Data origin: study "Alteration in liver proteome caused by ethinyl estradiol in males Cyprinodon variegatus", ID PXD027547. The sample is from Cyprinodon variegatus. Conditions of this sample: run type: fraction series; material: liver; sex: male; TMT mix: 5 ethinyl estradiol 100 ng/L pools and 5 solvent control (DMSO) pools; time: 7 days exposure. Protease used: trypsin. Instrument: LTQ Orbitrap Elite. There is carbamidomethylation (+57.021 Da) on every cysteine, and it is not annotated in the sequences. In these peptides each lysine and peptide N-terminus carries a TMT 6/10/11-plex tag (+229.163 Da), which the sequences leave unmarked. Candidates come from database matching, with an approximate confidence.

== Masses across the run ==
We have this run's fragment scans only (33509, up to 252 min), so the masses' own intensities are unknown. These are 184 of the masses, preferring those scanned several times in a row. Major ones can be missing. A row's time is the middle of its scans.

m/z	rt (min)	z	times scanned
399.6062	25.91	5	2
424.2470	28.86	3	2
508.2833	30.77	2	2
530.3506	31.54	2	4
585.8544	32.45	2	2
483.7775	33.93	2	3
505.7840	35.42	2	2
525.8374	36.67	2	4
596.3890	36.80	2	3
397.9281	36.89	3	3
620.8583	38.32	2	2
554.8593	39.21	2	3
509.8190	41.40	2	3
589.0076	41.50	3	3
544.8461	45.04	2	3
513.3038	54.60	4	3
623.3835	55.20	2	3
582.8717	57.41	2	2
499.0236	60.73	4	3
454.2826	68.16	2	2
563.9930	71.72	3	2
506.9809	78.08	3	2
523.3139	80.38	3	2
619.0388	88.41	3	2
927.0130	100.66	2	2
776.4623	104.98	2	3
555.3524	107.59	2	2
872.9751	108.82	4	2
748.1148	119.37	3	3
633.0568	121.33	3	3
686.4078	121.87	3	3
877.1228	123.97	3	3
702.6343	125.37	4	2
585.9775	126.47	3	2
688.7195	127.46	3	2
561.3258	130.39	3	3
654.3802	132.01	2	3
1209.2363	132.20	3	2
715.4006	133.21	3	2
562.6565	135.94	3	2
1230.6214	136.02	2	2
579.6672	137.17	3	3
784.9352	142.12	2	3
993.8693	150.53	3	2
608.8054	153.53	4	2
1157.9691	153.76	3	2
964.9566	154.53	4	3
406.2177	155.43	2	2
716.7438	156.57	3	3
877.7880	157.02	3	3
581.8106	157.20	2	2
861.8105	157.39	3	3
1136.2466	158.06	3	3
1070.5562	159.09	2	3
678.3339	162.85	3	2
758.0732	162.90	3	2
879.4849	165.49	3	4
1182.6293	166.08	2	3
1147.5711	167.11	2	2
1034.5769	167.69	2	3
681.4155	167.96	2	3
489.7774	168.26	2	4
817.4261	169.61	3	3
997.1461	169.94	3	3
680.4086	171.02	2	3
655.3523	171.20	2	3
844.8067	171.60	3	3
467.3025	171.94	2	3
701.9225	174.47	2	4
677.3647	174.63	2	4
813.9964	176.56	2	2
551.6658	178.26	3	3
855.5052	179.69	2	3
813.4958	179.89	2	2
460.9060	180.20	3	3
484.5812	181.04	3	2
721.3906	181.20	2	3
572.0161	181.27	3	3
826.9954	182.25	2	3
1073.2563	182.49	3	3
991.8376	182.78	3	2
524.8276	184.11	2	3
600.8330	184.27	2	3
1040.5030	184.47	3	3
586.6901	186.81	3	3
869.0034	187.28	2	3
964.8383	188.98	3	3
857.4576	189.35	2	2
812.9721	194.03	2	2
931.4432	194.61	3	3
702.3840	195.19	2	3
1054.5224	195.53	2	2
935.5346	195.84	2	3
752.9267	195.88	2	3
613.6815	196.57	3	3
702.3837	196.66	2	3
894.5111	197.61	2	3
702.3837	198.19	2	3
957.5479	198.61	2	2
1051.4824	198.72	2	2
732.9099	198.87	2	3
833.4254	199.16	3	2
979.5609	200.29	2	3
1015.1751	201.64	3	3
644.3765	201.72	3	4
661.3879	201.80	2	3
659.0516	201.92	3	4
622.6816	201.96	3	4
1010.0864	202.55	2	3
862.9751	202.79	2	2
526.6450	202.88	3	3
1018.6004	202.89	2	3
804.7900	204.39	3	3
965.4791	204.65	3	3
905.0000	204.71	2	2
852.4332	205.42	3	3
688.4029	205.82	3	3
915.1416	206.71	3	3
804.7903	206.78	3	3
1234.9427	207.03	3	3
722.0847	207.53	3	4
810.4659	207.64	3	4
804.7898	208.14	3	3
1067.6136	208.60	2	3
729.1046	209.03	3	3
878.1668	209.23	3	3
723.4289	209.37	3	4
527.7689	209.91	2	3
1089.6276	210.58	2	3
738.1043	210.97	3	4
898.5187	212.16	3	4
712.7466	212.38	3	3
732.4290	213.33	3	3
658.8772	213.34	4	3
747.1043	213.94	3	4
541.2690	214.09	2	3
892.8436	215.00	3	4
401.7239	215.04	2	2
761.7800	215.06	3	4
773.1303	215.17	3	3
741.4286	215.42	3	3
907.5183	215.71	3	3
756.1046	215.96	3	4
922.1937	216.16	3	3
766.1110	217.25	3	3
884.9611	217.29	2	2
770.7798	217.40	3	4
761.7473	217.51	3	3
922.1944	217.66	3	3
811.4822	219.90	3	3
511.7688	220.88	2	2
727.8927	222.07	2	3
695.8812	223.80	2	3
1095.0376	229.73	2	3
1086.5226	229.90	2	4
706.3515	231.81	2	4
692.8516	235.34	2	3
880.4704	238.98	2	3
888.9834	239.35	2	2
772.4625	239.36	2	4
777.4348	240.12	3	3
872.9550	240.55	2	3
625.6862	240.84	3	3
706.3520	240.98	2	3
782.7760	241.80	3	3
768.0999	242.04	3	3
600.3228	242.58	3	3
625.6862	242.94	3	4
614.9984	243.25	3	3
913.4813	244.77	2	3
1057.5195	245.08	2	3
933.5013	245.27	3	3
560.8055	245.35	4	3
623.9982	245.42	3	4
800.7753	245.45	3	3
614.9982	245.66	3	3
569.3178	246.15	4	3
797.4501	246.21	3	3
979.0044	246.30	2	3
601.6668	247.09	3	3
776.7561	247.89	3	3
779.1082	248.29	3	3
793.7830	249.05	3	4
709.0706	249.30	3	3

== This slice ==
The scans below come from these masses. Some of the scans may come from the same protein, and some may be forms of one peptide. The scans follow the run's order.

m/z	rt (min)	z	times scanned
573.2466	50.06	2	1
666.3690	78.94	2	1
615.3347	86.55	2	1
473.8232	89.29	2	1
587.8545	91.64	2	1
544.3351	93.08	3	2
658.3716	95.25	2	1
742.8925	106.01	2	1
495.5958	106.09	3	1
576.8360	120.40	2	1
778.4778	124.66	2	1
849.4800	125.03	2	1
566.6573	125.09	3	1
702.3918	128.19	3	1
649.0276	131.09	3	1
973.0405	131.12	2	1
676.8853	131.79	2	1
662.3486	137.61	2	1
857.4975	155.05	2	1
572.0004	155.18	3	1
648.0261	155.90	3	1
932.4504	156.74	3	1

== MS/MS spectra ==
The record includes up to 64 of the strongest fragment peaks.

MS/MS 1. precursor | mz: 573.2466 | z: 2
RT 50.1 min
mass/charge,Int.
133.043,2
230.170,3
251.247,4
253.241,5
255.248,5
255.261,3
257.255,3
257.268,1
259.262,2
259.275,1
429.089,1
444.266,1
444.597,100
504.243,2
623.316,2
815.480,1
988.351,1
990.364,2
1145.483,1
Fragment assignments:
504.243 b_3 +GCG
1145.483 parent
133.043 imm(C(cam))
230.170 intact tag
Interpretation: GCGFCCR (prob. 60%); or something unlisted (prob. 40%)
From: Hepcidin antimicrobial peptide (A0A3Q2EEA5), if the peptide is right

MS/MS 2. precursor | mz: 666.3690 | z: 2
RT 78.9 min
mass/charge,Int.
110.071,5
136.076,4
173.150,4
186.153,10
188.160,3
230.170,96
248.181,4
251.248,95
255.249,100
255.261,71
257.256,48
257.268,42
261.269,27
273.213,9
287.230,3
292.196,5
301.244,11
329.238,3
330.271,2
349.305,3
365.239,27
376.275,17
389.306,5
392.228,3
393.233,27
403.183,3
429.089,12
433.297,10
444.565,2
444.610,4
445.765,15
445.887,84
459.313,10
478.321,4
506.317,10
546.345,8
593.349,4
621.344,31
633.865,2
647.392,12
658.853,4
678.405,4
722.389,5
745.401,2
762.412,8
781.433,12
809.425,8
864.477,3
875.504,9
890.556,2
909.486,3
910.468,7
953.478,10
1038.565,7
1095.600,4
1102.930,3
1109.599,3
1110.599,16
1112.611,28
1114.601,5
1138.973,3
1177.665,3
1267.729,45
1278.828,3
Fragment assignments:
376.275 y_1 +K
393.233 b_1 +Y
506.317 b_2 +L
621.344 b_3 +D
722.389 b_4 +T
809.425 b_5 +S
459.313 y_2-CH4SO
546.345 y_3-CH4SO
647.392 y_4-CH4SO
875.504 y_6-CH4SO
365.239 a_1
478.321 a_2
593.349 a_3
781.433 a_5
136.076 imm(Y)
230.170 intact tag
Interpretation: YLDTSM(+15.99)K (prob. 90%)
From: Thiol methyltransferase 1A (A0A3Q2DLE0)

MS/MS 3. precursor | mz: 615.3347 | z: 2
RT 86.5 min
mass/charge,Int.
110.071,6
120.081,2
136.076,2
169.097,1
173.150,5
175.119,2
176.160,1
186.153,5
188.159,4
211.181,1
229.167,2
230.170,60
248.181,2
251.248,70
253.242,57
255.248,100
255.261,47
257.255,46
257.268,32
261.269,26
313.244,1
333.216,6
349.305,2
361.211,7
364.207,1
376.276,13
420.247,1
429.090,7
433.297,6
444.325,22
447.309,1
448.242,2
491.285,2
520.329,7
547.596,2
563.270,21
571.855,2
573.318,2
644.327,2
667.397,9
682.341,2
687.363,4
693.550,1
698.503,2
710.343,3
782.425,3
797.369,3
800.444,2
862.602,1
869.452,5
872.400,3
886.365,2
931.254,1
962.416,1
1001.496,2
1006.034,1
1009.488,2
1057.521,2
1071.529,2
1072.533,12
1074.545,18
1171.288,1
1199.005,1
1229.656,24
Fragment assignments:
376.276 y_1 +K
433.297 y_2 +G
520.329 y_3 +S
667.397 y_4 +F
782.425 y_5 +D
869.452 y_6 +S
361.211 b_1 +M
448.242 b_2 +S
563.270 b_3 +D
710.343 b_4 +F
797.369 b_5 +S
333.216 a_1
420.247 a_2
682.341 a_4
1229.656 parent
120.081 imm(F)
230.170 intact tag
Interpretation: MSDFSGK (prob. 90%)
From: Vesicle-fusing ATPase (A0A3Q2FJQ8)

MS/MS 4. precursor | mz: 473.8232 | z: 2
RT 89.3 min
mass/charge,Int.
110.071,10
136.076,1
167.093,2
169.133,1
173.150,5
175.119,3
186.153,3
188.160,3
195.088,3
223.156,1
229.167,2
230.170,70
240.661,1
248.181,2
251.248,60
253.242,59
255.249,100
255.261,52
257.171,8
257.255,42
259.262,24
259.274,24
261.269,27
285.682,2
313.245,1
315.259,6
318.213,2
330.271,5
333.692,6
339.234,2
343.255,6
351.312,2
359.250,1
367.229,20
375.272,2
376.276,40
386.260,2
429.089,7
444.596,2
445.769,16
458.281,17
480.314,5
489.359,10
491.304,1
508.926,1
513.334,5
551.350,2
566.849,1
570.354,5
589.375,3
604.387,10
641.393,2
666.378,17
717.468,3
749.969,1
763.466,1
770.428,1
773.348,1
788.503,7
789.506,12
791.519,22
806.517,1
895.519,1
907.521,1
Fragment assignments: no assignments
Interpretation: unknown

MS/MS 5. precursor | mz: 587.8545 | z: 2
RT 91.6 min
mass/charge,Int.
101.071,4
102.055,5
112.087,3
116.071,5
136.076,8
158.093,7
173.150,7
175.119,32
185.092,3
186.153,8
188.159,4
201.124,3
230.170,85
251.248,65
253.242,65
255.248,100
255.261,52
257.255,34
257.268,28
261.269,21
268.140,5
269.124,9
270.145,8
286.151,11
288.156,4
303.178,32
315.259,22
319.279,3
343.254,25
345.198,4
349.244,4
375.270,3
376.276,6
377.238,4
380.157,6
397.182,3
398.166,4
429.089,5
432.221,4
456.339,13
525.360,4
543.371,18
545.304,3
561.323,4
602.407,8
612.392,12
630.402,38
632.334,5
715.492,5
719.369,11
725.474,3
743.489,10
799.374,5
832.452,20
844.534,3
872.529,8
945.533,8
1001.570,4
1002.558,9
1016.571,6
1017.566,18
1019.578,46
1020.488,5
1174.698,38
Fragment assignments:
175.119 y_1 +R
303.178 y_2 +Q
432.221 y_3 +E
545.304 y_4 +I
632.334 y_5 +S
719.369 y_6 +S
832.452 y_7 +I
343.254 b_1 +I
456.339 b_2 +I
543.371 b_3 +S
630.402 b_4 +S
743.489 b_5 +I
872.529 b_6 +E
158.093 y_1-NH3
286.151 y_2-NH3
525.360 b_3-H2O
612.392 b_4-H2O
725.474 b_5-H2O
315.259 a_1
602.407 a_4
715.492 a_5
844.534 a_6
1174.698 parent
270.145 ISS-H2O internal
288.156 ISS internal
101.071 imm(Q)
102.055 imm(E)
112.087 imm(R-NH3)
230.170 intact tag
Interpretation: IISSIEQR (prob. 99%)
From: 14-3-3 protein epsilon (A0A3Q2CZL3)

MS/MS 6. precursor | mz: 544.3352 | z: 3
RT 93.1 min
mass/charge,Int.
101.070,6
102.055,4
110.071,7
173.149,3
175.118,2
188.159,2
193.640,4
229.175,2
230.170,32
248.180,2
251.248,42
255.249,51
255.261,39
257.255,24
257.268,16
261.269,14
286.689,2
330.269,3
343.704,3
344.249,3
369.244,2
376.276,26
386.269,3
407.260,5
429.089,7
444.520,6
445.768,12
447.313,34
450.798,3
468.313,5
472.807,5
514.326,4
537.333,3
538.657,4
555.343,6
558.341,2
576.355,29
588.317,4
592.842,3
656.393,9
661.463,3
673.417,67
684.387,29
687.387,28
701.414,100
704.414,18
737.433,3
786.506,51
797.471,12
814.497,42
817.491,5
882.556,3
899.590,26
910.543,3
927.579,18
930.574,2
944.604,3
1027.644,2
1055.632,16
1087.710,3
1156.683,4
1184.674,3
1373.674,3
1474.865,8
Fragment assignments:
376.276 y_1 +K
447.313 y_2 +A
576.355 y_3 +E
704.414 y_4 +Q
817.491 y_5 +L
930.574 y_6 +L
386.269 b_1 +R
193.640 b_1 2+
286.689 b_3 2+ +VS
701.414 b_4 +E
814.497 b_5 +L
927.579 b_6 +L
1055.632 b_7 +Q
1184.674 b_8 +E
592.842 b_8 2+
558.341 y_3-H2O
687.387 y_4-NH3
343.704 y_4-H2O 2+
468.313 b_2-NH3
555.343 b_3-NH3
684.387 b_4-NH3
797.471 b_5-NH3
910.543 b_6-NH3
673.417 a_4
786.506 a_5
899.590 a_6
1027.644 a_7
1156.683 a_8
538.657 parent-NH3 3+
101.070 imm(Q)
102.055 imm(E)
230.170 intact tag
Interpretation: RVSELLQEAK (prob. 99%)
From: Formimidoyltransferase-cyclodeaminase (A0A3Q2GP33)

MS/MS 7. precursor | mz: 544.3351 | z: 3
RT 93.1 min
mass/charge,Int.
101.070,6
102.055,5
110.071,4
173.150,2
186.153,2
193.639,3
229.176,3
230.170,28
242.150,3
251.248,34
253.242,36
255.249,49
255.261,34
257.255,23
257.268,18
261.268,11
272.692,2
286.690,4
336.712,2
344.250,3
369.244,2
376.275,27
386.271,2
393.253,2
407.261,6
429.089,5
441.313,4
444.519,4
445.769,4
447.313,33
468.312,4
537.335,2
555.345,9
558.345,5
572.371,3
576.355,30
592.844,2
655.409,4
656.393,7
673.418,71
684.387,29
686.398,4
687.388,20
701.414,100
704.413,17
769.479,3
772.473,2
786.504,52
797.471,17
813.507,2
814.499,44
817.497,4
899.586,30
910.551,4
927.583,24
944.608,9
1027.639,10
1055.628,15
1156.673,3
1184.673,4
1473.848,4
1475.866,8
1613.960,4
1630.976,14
Same precursor as scan 6 and at about the same time. The peaks in common include scan 6's b_6, b_8, b_8 2+, y_1, y_2, y_3, y_4 and y_5.
Fragment assignments:
376.275 y_1 +K
447.313 y_2 +A
576.355 y_3 +E
704.413 y_4 +Q
817.497 y_5 +L
386.271 b_1 +R
193.639 b_1 2+
572.371 b_3 +VS
286.690 b_3 2+
701.414 b_4 +E
814.499 b_5 +L
927.583 b_6 +L
1184.673 b_8 +QE
592.844 b_8 2+
558.345 y_3-H2O
686.398 y_4-H2O
687.388 y_4-NH3
468.312 b_2-NH3
555.345 b_3-NH3
684.387 b_4-NH3
797.471 b_5-NH3
910.551 b_6-NH3
673.418 a_4
786.504 a_5
899.586 a_6
242.150 LQ internal
101.070 imm(Q)
102.055 imm(E)
230.170 intact tag
Interpretation: RVSELLQEAK (prob. 99%)
From: Formimidoyltransferase-cyclodeaminase (A0A3Q2GP33)

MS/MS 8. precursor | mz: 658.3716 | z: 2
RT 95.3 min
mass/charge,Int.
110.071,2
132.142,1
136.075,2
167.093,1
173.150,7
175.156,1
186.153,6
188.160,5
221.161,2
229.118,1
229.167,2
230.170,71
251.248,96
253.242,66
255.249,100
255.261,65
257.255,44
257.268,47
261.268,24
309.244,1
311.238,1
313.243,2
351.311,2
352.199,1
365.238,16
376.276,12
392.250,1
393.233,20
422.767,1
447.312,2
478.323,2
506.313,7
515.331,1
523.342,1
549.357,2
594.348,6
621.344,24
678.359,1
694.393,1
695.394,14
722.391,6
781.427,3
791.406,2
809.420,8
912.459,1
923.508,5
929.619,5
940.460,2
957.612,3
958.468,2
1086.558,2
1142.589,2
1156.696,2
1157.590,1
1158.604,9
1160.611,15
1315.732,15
Against scan 2, this peptide measures about 15.99 Da lighter. Shared peaks include that scan's b_1, b_2, b_3, b_4, b_5 and y_1.
Fragment assignments:
376.276 y_1 +K
594.348 y_3 +SM
695.394 y_4 +T
923.508 y_6 +LD
393.233 b_1 +Y
506.313 b_2 +L
621.344 b_3 +D
722.391 b_4 +T
809.420 b_5 +S
940.460 b_6 +M
791.406 b_5-H2O
365.238 a_1
478.323 a_2
694.393 a_4
781.427 a_5
1315.732 parent
136.075 imm(Y)
230.170 intact tag
Interpretation: YLDTSMK (prob. 99%)
From: Thiol methyltransferase 1A (A0A3Q2DLE0)

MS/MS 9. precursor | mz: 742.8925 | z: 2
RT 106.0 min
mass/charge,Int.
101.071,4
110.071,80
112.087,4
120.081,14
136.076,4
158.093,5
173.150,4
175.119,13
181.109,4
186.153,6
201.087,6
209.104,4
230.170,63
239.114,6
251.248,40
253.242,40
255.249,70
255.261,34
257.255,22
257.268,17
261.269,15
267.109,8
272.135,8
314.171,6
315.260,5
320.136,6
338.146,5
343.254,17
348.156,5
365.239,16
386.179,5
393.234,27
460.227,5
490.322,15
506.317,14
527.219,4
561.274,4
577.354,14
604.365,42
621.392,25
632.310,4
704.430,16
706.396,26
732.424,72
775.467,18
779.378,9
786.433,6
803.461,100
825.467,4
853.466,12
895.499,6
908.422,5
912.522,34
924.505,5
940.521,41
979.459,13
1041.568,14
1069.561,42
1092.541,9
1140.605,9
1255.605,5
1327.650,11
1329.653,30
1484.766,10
Fragment assignments:
175.119 y_1 +R
460.227 y_4 +GNN
561.274 y_5 +T
632.310 y_6 +A
779.378 y_7 +F
908.422 y_8 +E
979.459 y_9 +A
1092.541 y_10 +L
393.234 b_1 +Y
506.317 b_2 +L
577.354 b_3 +A
706.396 b_4 +E
853.466 b_5 +F
924.505 b_6 +A
158.093 y_1-NH3
272.135 y_2-NH3
386.179 y_3-NH3
365.239 a_1
825.467 a_5
1484.766 parent
112.087 imm(R-NH3)
120.081 imm(F)
136.076 imm(Y)
230.170 intact tag
Interpretation: YLAEFATGNNR (prob. 99%)
From: 14-3-3 protein epsilon (A0A3Q2CZL3)

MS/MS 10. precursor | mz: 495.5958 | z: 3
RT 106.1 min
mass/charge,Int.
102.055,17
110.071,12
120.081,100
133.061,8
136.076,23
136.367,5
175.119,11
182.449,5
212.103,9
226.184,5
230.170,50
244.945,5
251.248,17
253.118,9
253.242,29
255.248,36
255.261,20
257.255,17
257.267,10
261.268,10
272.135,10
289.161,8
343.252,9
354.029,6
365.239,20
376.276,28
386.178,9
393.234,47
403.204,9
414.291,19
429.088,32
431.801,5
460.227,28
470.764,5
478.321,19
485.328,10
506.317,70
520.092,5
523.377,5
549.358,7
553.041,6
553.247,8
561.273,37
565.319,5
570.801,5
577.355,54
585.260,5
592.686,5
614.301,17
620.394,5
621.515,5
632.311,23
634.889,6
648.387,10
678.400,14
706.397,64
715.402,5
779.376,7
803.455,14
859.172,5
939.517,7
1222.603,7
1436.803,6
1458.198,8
The same neutral mass as scan 9, at another charge and at about the same time. The peaks in common include that scan's b_2, b_3, b_4, y_1, y_4, y_5, y_6 and y_7.
Fragment assignments:
175.119 y_1 +R
289.161 y_2 +N
403.204 y_3 +N
460.227 y_4 +G
561.273 y_5 +T
632.311 y_6 +A
779.376 y_7 +F
393.234 b_1 +Y
506.317 b_2 +L
577.355 b_3 +A
706.397 b_4 +E
272.135 y_2-NH3
386.178 y_3-NH3
614.301 y_6-H2O
365.239 a_1
478.321 a_2
549.358 a_3
678.400 a_4
102.055 imm(E)
120.081 imm(F)
136.076 imm(Y)
230.170 intact tag
Interpretation: YLAEFATGNNR (prob. 99%)
From: 14-3-3 protein epsilon (A0A3Q2CZL3)

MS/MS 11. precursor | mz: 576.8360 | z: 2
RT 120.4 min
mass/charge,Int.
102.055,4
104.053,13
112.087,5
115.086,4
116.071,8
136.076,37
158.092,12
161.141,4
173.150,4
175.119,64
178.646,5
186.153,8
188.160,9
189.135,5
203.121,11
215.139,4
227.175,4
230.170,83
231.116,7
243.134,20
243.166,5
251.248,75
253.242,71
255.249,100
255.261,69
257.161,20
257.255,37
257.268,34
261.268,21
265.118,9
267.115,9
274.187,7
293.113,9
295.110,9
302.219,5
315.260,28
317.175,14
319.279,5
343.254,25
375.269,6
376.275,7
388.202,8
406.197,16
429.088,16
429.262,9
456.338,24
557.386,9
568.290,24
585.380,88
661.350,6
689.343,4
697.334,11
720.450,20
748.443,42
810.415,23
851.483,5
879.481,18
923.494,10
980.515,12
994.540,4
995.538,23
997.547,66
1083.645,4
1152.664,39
Fragment assignments:
175.119 y_1 +R
274.187 y_2 +V
568.290 y_4 +YM
697.334 y_5 +E
810.415 y_6 +I
343.254 b_1 +I
456.338 b_2 +I
585.380 b_3 +E
748.443 b_4 +Y
879.481 b_5 +M
158.092 y_1-NH3
257.161 y_2-NH3
388.202 y_3-NH3
315.260 a_1
557.386 a_3
720.450 a_4
851.483 a_5
1152.664 parent
406.197 IEY internal
102.055 imm(E)
104.053 imm(M)
112.087 imm(R-NH3)
136.076 imm(Y)
230.170 intact tag
Interpretation: IIEYMVR (prob. 99%)
From: Formimidoyltransferase-cyclodeaminase (A0A3Q2GP33)

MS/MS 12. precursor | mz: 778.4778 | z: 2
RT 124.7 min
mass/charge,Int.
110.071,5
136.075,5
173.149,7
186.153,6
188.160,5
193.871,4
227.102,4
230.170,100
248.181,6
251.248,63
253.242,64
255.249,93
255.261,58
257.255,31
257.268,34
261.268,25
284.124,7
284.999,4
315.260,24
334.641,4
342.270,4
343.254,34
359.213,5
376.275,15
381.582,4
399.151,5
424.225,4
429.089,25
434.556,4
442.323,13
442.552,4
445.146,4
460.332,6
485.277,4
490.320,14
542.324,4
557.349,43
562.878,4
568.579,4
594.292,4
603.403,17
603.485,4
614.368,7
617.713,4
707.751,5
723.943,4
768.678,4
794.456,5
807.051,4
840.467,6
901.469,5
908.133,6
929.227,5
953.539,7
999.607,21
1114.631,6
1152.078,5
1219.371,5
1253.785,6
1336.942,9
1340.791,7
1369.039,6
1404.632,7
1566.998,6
Fragment assignments:
376.275 y_1 +K
490.320 y_2 +N
603.403 y_3 +L
999.607 y_7
1114.631 y_8 +N(+0.98)
343.254 b_1 +I
442.323 b_2 +V
557.349 b_3 +N(+0.98)
614.368 b_4 +G
840.467 b_6 +PE
315.260 a_1
284.124 GPE internal
399.151 N(+0.98)GPE internal
230.170 intact tag
Interpretation: IVN(+0.98)GPEILNK (prob. 99%)
From: Vesicle-fusing ATPase (A0A3Q2FJQ8)

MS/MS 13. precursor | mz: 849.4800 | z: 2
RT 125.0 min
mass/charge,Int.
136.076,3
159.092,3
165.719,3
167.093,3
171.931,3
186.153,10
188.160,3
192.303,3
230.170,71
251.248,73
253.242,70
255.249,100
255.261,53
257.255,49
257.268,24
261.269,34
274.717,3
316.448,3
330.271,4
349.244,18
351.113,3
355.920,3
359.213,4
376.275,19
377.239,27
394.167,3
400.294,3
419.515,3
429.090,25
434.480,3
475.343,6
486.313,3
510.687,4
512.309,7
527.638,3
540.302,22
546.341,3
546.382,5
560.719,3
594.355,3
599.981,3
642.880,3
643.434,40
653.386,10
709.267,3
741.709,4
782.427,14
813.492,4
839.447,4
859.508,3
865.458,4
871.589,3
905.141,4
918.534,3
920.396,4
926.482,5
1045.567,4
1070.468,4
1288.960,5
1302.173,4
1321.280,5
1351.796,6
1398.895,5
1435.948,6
Fragment assignments:
376.275 y_1 +K
546.382 y_3 +GL
643.434 y_4 +P
859.508 y_6 +SE
1045.567 y_8 +EG
377.239 b_1 +F
540.302 b_2 +Y
653.386 b_3 +I
782.427 b_4 +E
839.447 b_5 +G
926.482 b_6 +S
349.244 a_1
512.309 a_2
136.076 imm(Y)
230.170 intact tag
Interpretation: FYIEGSEPGLK (prob. 99%)
From: Mitochondrial import inner membrane translocase subunit Tim21 (A0A3Q2DVZ9)

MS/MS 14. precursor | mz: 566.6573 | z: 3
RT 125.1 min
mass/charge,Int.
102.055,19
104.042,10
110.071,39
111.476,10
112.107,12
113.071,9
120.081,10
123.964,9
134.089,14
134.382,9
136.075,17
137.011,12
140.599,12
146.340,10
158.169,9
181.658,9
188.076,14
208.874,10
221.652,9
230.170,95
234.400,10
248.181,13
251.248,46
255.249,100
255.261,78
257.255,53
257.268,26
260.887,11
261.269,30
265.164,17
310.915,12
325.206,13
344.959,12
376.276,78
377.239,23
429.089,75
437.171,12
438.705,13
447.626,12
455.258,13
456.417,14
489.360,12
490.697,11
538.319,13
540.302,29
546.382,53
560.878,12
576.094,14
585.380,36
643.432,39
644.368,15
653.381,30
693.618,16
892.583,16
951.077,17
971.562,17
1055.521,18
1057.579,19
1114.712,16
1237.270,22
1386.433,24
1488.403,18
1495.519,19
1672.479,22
The same neutral mass as scan 13, at another charge and at about the same time. Recurring here: scan 13's b_1, b_2, b_3, y_1, y_3 and y_4.
Fragment assignments:
376.276 y_1 +K
489.360 y_2 +L
546.382 y_3 +G
643.432 y_4 +P
377.239 b_1 +F
540.302 b_2 +Y
653.381 b_3 +I
1055.521 b_7
102.055 imm(E)
120.081 imm(F)
136.075 imm(Y)
230.170 intact tag
Interpretation: FYIEGSEPGLK (prob. 99%)
From: Mitochondrial import inner membrane translocase subunit Tim21 (A0A3Q2DVZ9)

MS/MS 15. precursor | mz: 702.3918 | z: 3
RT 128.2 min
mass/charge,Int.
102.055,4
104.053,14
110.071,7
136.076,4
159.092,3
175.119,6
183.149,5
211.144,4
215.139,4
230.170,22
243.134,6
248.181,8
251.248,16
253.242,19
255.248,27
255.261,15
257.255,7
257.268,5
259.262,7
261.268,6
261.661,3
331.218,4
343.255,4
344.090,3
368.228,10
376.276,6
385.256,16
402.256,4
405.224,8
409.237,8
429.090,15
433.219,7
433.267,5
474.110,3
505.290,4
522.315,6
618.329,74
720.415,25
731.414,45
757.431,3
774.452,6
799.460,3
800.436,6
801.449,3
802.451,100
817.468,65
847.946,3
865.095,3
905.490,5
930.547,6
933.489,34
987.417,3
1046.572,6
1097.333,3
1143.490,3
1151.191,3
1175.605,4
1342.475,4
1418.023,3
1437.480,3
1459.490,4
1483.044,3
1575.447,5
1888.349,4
Fragment assignments:
175.119 y_1 +R
385.256 y_3 +PI
522.315 y_4 +H
261.661 y_4 2+
720.415 y_6 +PT
817.468 y_7 +P
409.237 y_7 2+
930.547 y_8 +L
331.218 b_1 +T
402.256 b_2 +A
618.329 b_4 +TD
731.414 b_5 +L
802.451 b_6 +A
933.489 b_7 +M
1046.572 b_8 +L
368.228 y_3-NH3
505.290 y_4-NH3
799.460 y_7-H2O
800.436 y_7-NH3
774.452 a_6
905.490 a_7
183.149 LP-CO internal
211.144 LP internal
215.139 LE-CO internal
243.134 LE internal
433.219 PPTH internal
102.055 imm(E)
104.053 imm(M)
110.071 imm(H)
230.170 intact tag
Interpretation: TATDLAMLELPPTHPIR (prob. 99%)
From: 14-3-3 protein epsilon (A0A3Q2CZL3)

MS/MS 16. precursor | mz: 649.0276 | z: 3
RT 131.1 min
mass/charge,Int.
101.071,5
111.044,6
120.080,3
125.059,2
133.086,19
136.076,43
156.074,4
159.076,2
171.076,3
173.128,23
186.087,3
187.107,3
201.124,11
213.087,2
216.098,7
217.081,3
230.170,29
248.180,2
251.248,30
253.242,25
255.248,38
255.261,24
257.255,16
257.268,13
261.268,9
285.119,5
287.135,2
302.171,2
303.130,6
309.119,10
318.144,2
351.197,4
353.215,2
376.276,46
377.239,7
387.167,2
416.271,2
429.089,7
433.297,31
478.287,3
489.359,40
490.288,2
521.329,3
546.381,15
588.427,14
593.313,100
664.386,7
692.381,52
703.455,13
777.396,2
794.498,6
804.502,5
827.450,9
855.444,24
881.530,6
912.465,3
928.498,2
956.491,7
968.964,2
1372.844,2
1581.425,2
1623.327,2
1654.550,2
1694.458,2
Fragment assignments:
376.276 y_1 +K
489.359 y_2 +L
588.427 y_3 +V
703.455 y_4 +D
804.502 y_5 +T
377.239 b_1 +F
478.287 b_2 +T
593.313 b_3 +D
692.381 b_4 +V
855.444 b_5 +Y
956.491 b_6 +T
664.386 a_4
827.450 a_5
928.498 a_6
159.076 TG internal
186.087 GQ internal
217.081 TD internal
287.135 TGQ internal
101.071 imm(Q)
120.080 imm(F)
136.076 imm(Y)
230.170 intact tag
Interpretation: FTDVYTGQTDVLK (prob. 99%)
From: Alpha-galactosidase (A0A3Q2CIR8)

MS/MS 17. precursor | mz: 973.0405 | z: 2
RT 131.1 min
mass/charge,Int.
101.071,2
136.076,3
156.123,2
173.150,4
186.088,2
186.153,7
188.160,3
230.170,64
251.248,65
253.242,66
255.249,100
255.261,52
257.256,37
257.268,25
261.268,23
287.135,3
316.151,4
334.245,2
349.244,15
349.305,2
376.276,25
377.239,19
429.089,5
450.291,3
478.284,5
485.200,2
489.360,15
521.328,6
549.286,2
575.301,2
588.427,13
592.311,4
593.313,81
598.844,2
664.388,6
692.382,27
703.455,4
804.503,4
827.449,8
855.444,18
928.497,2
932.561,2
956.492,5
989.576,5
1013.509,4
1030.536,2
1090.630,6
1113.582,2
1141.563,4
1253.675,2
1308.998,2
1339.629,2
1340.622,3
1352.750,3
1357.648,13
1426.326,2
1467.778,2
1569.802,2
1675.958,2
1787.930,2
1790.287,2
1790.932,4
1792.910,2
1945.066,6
Same neutral mass as scan 16, in a different charge state and at about the same time. Shared peaks include scan 16's b_4, b_5, b_6, y_1, y_2, y_3, y_4 and y_5.
Fragment assignments:
376.276 y_1 +K
489.360 y_2 +L
588.427 y_3 +V
703.455 y_4 +D
804.503 y_5 +T
932.561 y_6 +Q
989.576 y_7 +G
1090.630 y_8 +T
1352.750 y_10 +VY
1467.778 y_11 +D
377.239 b_1 +F
478.284 b_2 +T
593.313 b_3 +D
692.382 b_4 +V
855.444 b_5 +Y
956.492 b_6 +T
1013.509 b_7 +G
1141.563 b_8 +Q
1357.648 b_10 +TD
1569.802 b_12 +VL
575.301 b_3-H2O
1339.629 b_10-H2O
1340.622 b_10-NH3
349.244 a_1
450.291 a_2
664.388 a_4
827.449 a_5
928.497 a_6
1113.582 a_8
1945.066 parent
287.135 TGQ internal
316.151 TDV internal
101.071 imm(Q)
136.076 imm(Y)
230.170 intact tag
Interpretation: FTDVYTGQTDVLK (prob. 99%)
From: Alpha-galactosidase (A0A3Q2CIR8)

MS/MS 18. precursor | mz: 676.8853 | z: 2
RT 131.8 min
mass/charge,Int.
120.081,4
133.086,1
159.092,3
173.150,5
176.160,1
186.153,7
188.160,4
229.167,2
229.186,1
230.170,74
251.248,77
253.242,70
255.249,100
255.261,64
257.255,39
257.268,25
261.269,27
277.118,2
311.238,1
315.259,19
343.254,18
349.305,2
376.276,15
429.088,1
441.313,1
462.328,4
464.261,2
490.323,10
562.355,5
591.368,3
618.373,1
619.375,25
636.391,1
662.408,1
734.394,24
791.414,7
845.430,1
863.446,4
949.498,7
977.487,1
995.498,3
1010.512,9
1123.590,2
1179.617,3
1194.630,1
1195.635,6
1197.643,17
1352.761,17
Fragment assignments:
376.276 y_1 +K
562.355 y_2 +W
863.446 y_5 +EDG
1010.512 y_6 +F
343.254 b_1 +L
490.323 b_2 +F
734.394 b_4 +ED
791.414 b_5 +G
977.487 b_6 +W
845.430 y_5-H2O
315.259 a_1
462.328 a_2
591.368 a_3
949.498 a_6
1352.761 parent
120.081 imm(F)
159.092 imm(W)
230.170 intact tag
Interpretation: LFEDGWK (prob. 99%)
From: Alpha-galactosidase (A0A3Q2CIR8)

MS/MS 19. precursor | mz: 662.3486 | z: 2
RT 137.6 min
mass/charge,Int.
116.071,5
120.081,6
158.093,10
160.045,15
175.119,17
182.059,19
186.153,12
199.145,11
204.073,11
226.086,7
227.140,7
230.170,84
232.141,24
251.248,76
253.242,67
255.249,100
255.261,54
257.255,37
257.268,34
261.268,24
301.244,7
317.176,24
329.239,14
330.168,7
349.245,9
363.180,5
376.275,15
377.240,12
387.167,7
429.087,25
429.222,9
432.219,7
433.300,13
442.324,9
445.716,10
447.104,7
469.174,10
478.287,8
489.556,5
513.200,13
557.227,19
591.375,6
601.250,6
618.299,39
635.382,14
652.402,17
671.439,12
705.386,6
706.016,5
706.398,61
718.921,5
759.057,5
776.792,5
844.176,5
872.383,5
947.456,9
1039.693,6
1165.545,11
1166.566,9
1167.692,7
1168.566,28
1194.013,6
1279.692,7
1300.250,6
Fragment assignments:
175.119 y_1 +R
232.141 y_2 +G
432.219 y_4 +AE
618.299 y_5 +W
947.456 y_8 +TLD
377.240 b_1 +F
478.287 b_2 +T
591.375 b_3 +L
706.398 b_4 +D
158.093 y_1-NH3
349.245 a_1
120.081 imm(F)
230.170 intact tag
Interpretation: FTLDWAEGR (prob. 99%)
From: NACHT domain-containing protein (A0A3Q2D791)

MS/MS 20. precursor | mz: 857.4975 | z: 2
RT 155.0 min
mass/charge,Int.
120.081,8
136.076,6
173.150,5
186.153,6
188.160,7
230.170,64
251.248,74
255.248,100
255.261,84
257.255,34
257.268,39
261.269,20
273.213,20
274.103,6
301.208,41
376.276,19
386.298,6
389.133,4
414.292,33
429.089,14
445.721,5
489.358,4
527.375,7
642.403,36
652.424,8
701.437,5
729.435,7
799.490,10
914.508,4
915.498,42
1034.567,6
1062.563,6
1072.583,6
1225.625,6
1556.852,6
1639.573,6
Fragment assignments:
376.276 y_1 +K
489.358 y_2 +I
652.424 y_3 +Y
799.490 y_4 +F
914.508 y_5 +D
1072.583 y_7 +SA
301.208 b_1 +A
414.292 b_2 +L
527.375 b_3 +L
642.403 b_4 +D
729.435 b_5 +S
915.498 b_7 +AD
1062.563 b_8 +F
1225.625 b_9 +Y
273.213 a_1
386.298 a_2
701.437 a_5
1034.567 a_8
274.103 DSA internal
389.133 DSAD internal
120.081 imm(F)
136.076 imm(Y)
230.170 intact tag
Interpretation: ALLDSADFYIK (prob. 99%)
From: Formimidoyltransferase-cyclodeaminase (A0A3Q2GP33)

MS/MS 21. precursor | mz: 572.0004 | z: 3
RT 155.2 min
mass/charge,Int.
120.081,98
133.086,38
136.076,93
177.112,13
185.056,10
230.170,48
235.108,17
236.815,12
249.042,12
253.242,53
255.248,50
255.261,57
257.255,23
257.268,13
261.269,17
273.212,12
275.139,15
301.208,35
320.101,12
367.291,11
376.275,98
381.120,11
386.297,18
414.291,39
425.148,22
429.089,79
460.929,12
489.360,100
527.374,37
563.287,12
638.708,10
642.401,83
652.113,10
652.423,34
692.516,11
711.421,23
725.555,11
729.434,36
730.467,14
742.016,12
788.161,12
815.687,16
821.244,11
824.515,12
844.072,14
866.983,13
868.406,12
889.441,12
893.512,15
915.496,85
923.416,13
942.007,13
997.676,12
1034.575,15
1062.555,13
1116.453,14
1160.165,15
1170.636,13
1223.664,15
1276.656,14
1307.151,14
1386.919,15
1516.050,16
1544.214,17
Same neutral mass as scan 20, in a different charge state and at about the same time. Recurring here: scan 20's b_2, b_3, b_4, b_5, b_7, y_1, y_2 and y_3.
Fragment assignments:
376.275 y_1 +K
489.360 y_2 +I
652.423 y_3 +Y
301.208 b_1 +A
414.291 b_2 +L
527.374 b_3 +L
642.401 b_4 +D
729.434 b_5 +S
915.496 b_7 +AD
711.421 b_5-H2O
273.212 a_1
386.297 a_2
120.081 imm(F)
136.076 imm(Y)
230.170 intact tag
Interpretation: ALLDSADFYIK (prob. 99%)
From: Formimidoyltransferase-cyclodeaminase (A0A3Q2GP33)

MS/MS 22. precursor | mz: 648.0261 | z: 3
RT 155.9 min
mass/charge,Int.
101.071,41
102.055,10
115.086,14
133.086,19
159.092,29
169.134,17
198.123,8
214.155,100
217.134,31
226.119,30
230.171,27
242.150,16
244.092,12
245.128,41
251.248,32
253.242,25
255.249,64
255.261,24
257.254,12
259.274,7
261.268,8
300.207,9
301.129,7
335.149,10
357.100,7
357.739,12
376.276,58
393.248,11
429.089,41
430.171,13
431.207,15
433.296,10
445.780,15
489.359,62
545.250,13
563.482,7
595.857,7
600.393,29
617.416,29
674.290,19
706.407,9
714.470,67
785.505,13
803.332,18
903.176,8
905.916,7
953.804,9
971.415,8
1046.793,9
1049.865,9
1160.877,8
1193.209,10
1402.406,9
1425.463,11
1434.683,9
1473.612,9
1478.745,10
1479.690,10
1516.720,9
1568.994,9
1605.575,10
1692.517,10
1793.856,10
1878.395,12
Fragment assignments: no assignments
Interpretation: no confident match

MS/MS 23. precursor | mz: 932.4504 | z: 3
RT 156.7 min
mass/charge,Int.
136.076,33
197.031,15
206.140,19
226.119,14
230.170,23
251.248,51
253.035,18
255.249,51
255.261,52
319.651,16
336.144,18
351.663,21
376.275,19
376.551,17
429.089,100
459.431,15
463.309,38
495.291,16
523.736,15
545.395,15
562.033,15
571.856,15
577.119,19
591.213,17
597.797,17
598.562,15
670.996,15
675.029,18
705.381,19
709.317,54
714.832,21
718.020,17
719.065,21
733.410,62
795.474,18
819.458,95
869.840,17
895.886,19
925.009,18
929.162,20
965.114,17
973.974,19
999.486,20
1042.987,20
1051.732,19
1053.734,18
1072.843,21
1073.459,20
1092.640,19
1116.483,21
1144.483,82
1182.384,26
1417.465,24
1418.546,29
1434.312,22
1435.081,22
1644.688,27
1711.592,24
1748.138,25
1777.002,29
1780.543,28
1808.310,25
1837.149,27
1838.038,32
Fragment assignments:
376.275 y_1 +K
463.309 y_2 +S
819.458 y_5 +PQM
705.381 y_10 2+
709.317 b_4
1073.459 b_7 +YSN
1144.483 b_8 +A
136.076 imm(Y)
230.170 intact tag
Interpretation: FDGCYSNALEQELGYPQMSK (prob. 90%)
From: Alpha-galactosidase (A0A3Q2CIR8)

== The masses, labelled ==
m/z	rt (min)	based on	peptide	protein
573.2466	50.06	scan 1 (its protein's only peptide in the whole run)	GCGFCCR (uncertain)	Hepcidin antimicrobial peptide (A0A3Q2EEA5), if the peptide is right (rests on one peptide)
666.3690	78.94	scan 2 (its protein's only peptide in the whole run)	YLDTSM(+15.99)K	Thiol methyltransferase 1A (A0A3Q2DLE0) (rests on one peptide)
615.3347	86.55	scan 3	MSDFSGK	Vesicle-fusing ATPase (A0A3Q2FJQ8)
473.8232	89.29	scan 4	unlabelled	-
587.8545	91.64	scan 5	IISSIEQR	14-3-3 protein epsilon (A0A3Q2CZL3)
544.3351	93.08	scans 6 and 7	RVSELLQEAK	Formimidoyltransferase-cyclodeaminase (A0A3Q2GP33)
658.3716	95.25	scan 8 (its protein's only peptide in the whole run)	YLDTSMK	Thiol methyltransferase 1A (A0A3Q2DLE0) (rests on one peptide)
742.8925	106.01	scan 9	YLAEFATGNNR	14-3-3 protein epsilon (A0A3Q2CZL3)
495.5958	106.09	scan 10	YLAEFATGNNR	14-3-3 protein epsilon (A0A3Q2CZL3)
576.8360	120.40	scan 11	IIEYMVR	Formimidoyltransferase-cyclodeaminase (A0A3Q2GP33)
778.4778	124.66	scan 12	IVN(+0.98)GPEILNK	Vesicle-fusing ATPase (A0A3Q2FJQ8)
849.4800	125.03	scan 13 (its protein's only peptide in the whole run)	FYIEGSEPGLK	Mitochondrial import inner membrane translocase subunit Tim21 (A0A3Q2DVZ9) (rests on one peptide)
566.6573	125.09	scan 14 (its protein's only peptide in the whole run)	FYIEGSEPGLK	Mitochondrial import inner membrane translocase subunit Tim21 (A0A3Q2DVZ9) (rests on one peptide)
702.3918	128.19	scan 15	TATDLAMLELPPTHPIR	14-3-3 protein epsilon (A0A3Q2CZL3)
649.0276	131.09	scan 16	FTDVYTGQTDVLK	Alpha-galactosidase (A0A3Q2CIR8)
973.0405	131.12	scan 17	FTDVYTGQTDVLK	Alpha-galactosidase (A0A3Q2CIR8)
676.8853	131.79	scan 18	LFEDGWK	Alpha-galactosidase (A0A3Q2CIR8)
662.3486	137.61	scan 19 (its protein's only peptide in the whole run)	FTLDWAEGR	NACHT domain-containing protein (A0A3Q2D791) (rests on one peptide)
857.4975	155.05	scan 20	ALLDSADFYIK	Formimidoyltransferase-cyclodeaminase (A0A3Q2GP33)
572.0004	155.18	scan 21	ALLDSADFYIK	Formimidoyltransferase-cyclodeaminase (A0A3Q2GP33)
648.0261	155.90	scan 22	unlabelled	-
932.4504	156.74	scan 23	FDGCYSNALEQELGYPQMSK	Alpha-galactosidase (A0A3Q2CIR8)

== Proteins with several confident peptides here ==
- Scans 3 and 12: 2 peptides of Vesicle-fusing ATPase (A0A3Q2FJQ8). These scans cover residues 164-170 and 284-293 of its 746 residues.
- Scans 5, 9, 10 and 15: 3 peptides of 14-3-3 protein epsilon (A0A3Q2CZL3). These scans cover residues 62-69, 131-141 and 154-170 of its 256 residues.
- Scans 6, 7, 11, 20 and 21: 3 peptides of Formimidoyltransferase-cyclodeaminase (A0A3Q2GP33). These scans cover residues 277-287, 321-327 and 516-525 of its 539 residues.
- Scans 16, 17, 18 and 23: 3 peptides of Alpha-galactosidase (A0A3Q2CIR8). These scans cover residues 63-69, 157-176 and 369-381 of its 434 residues.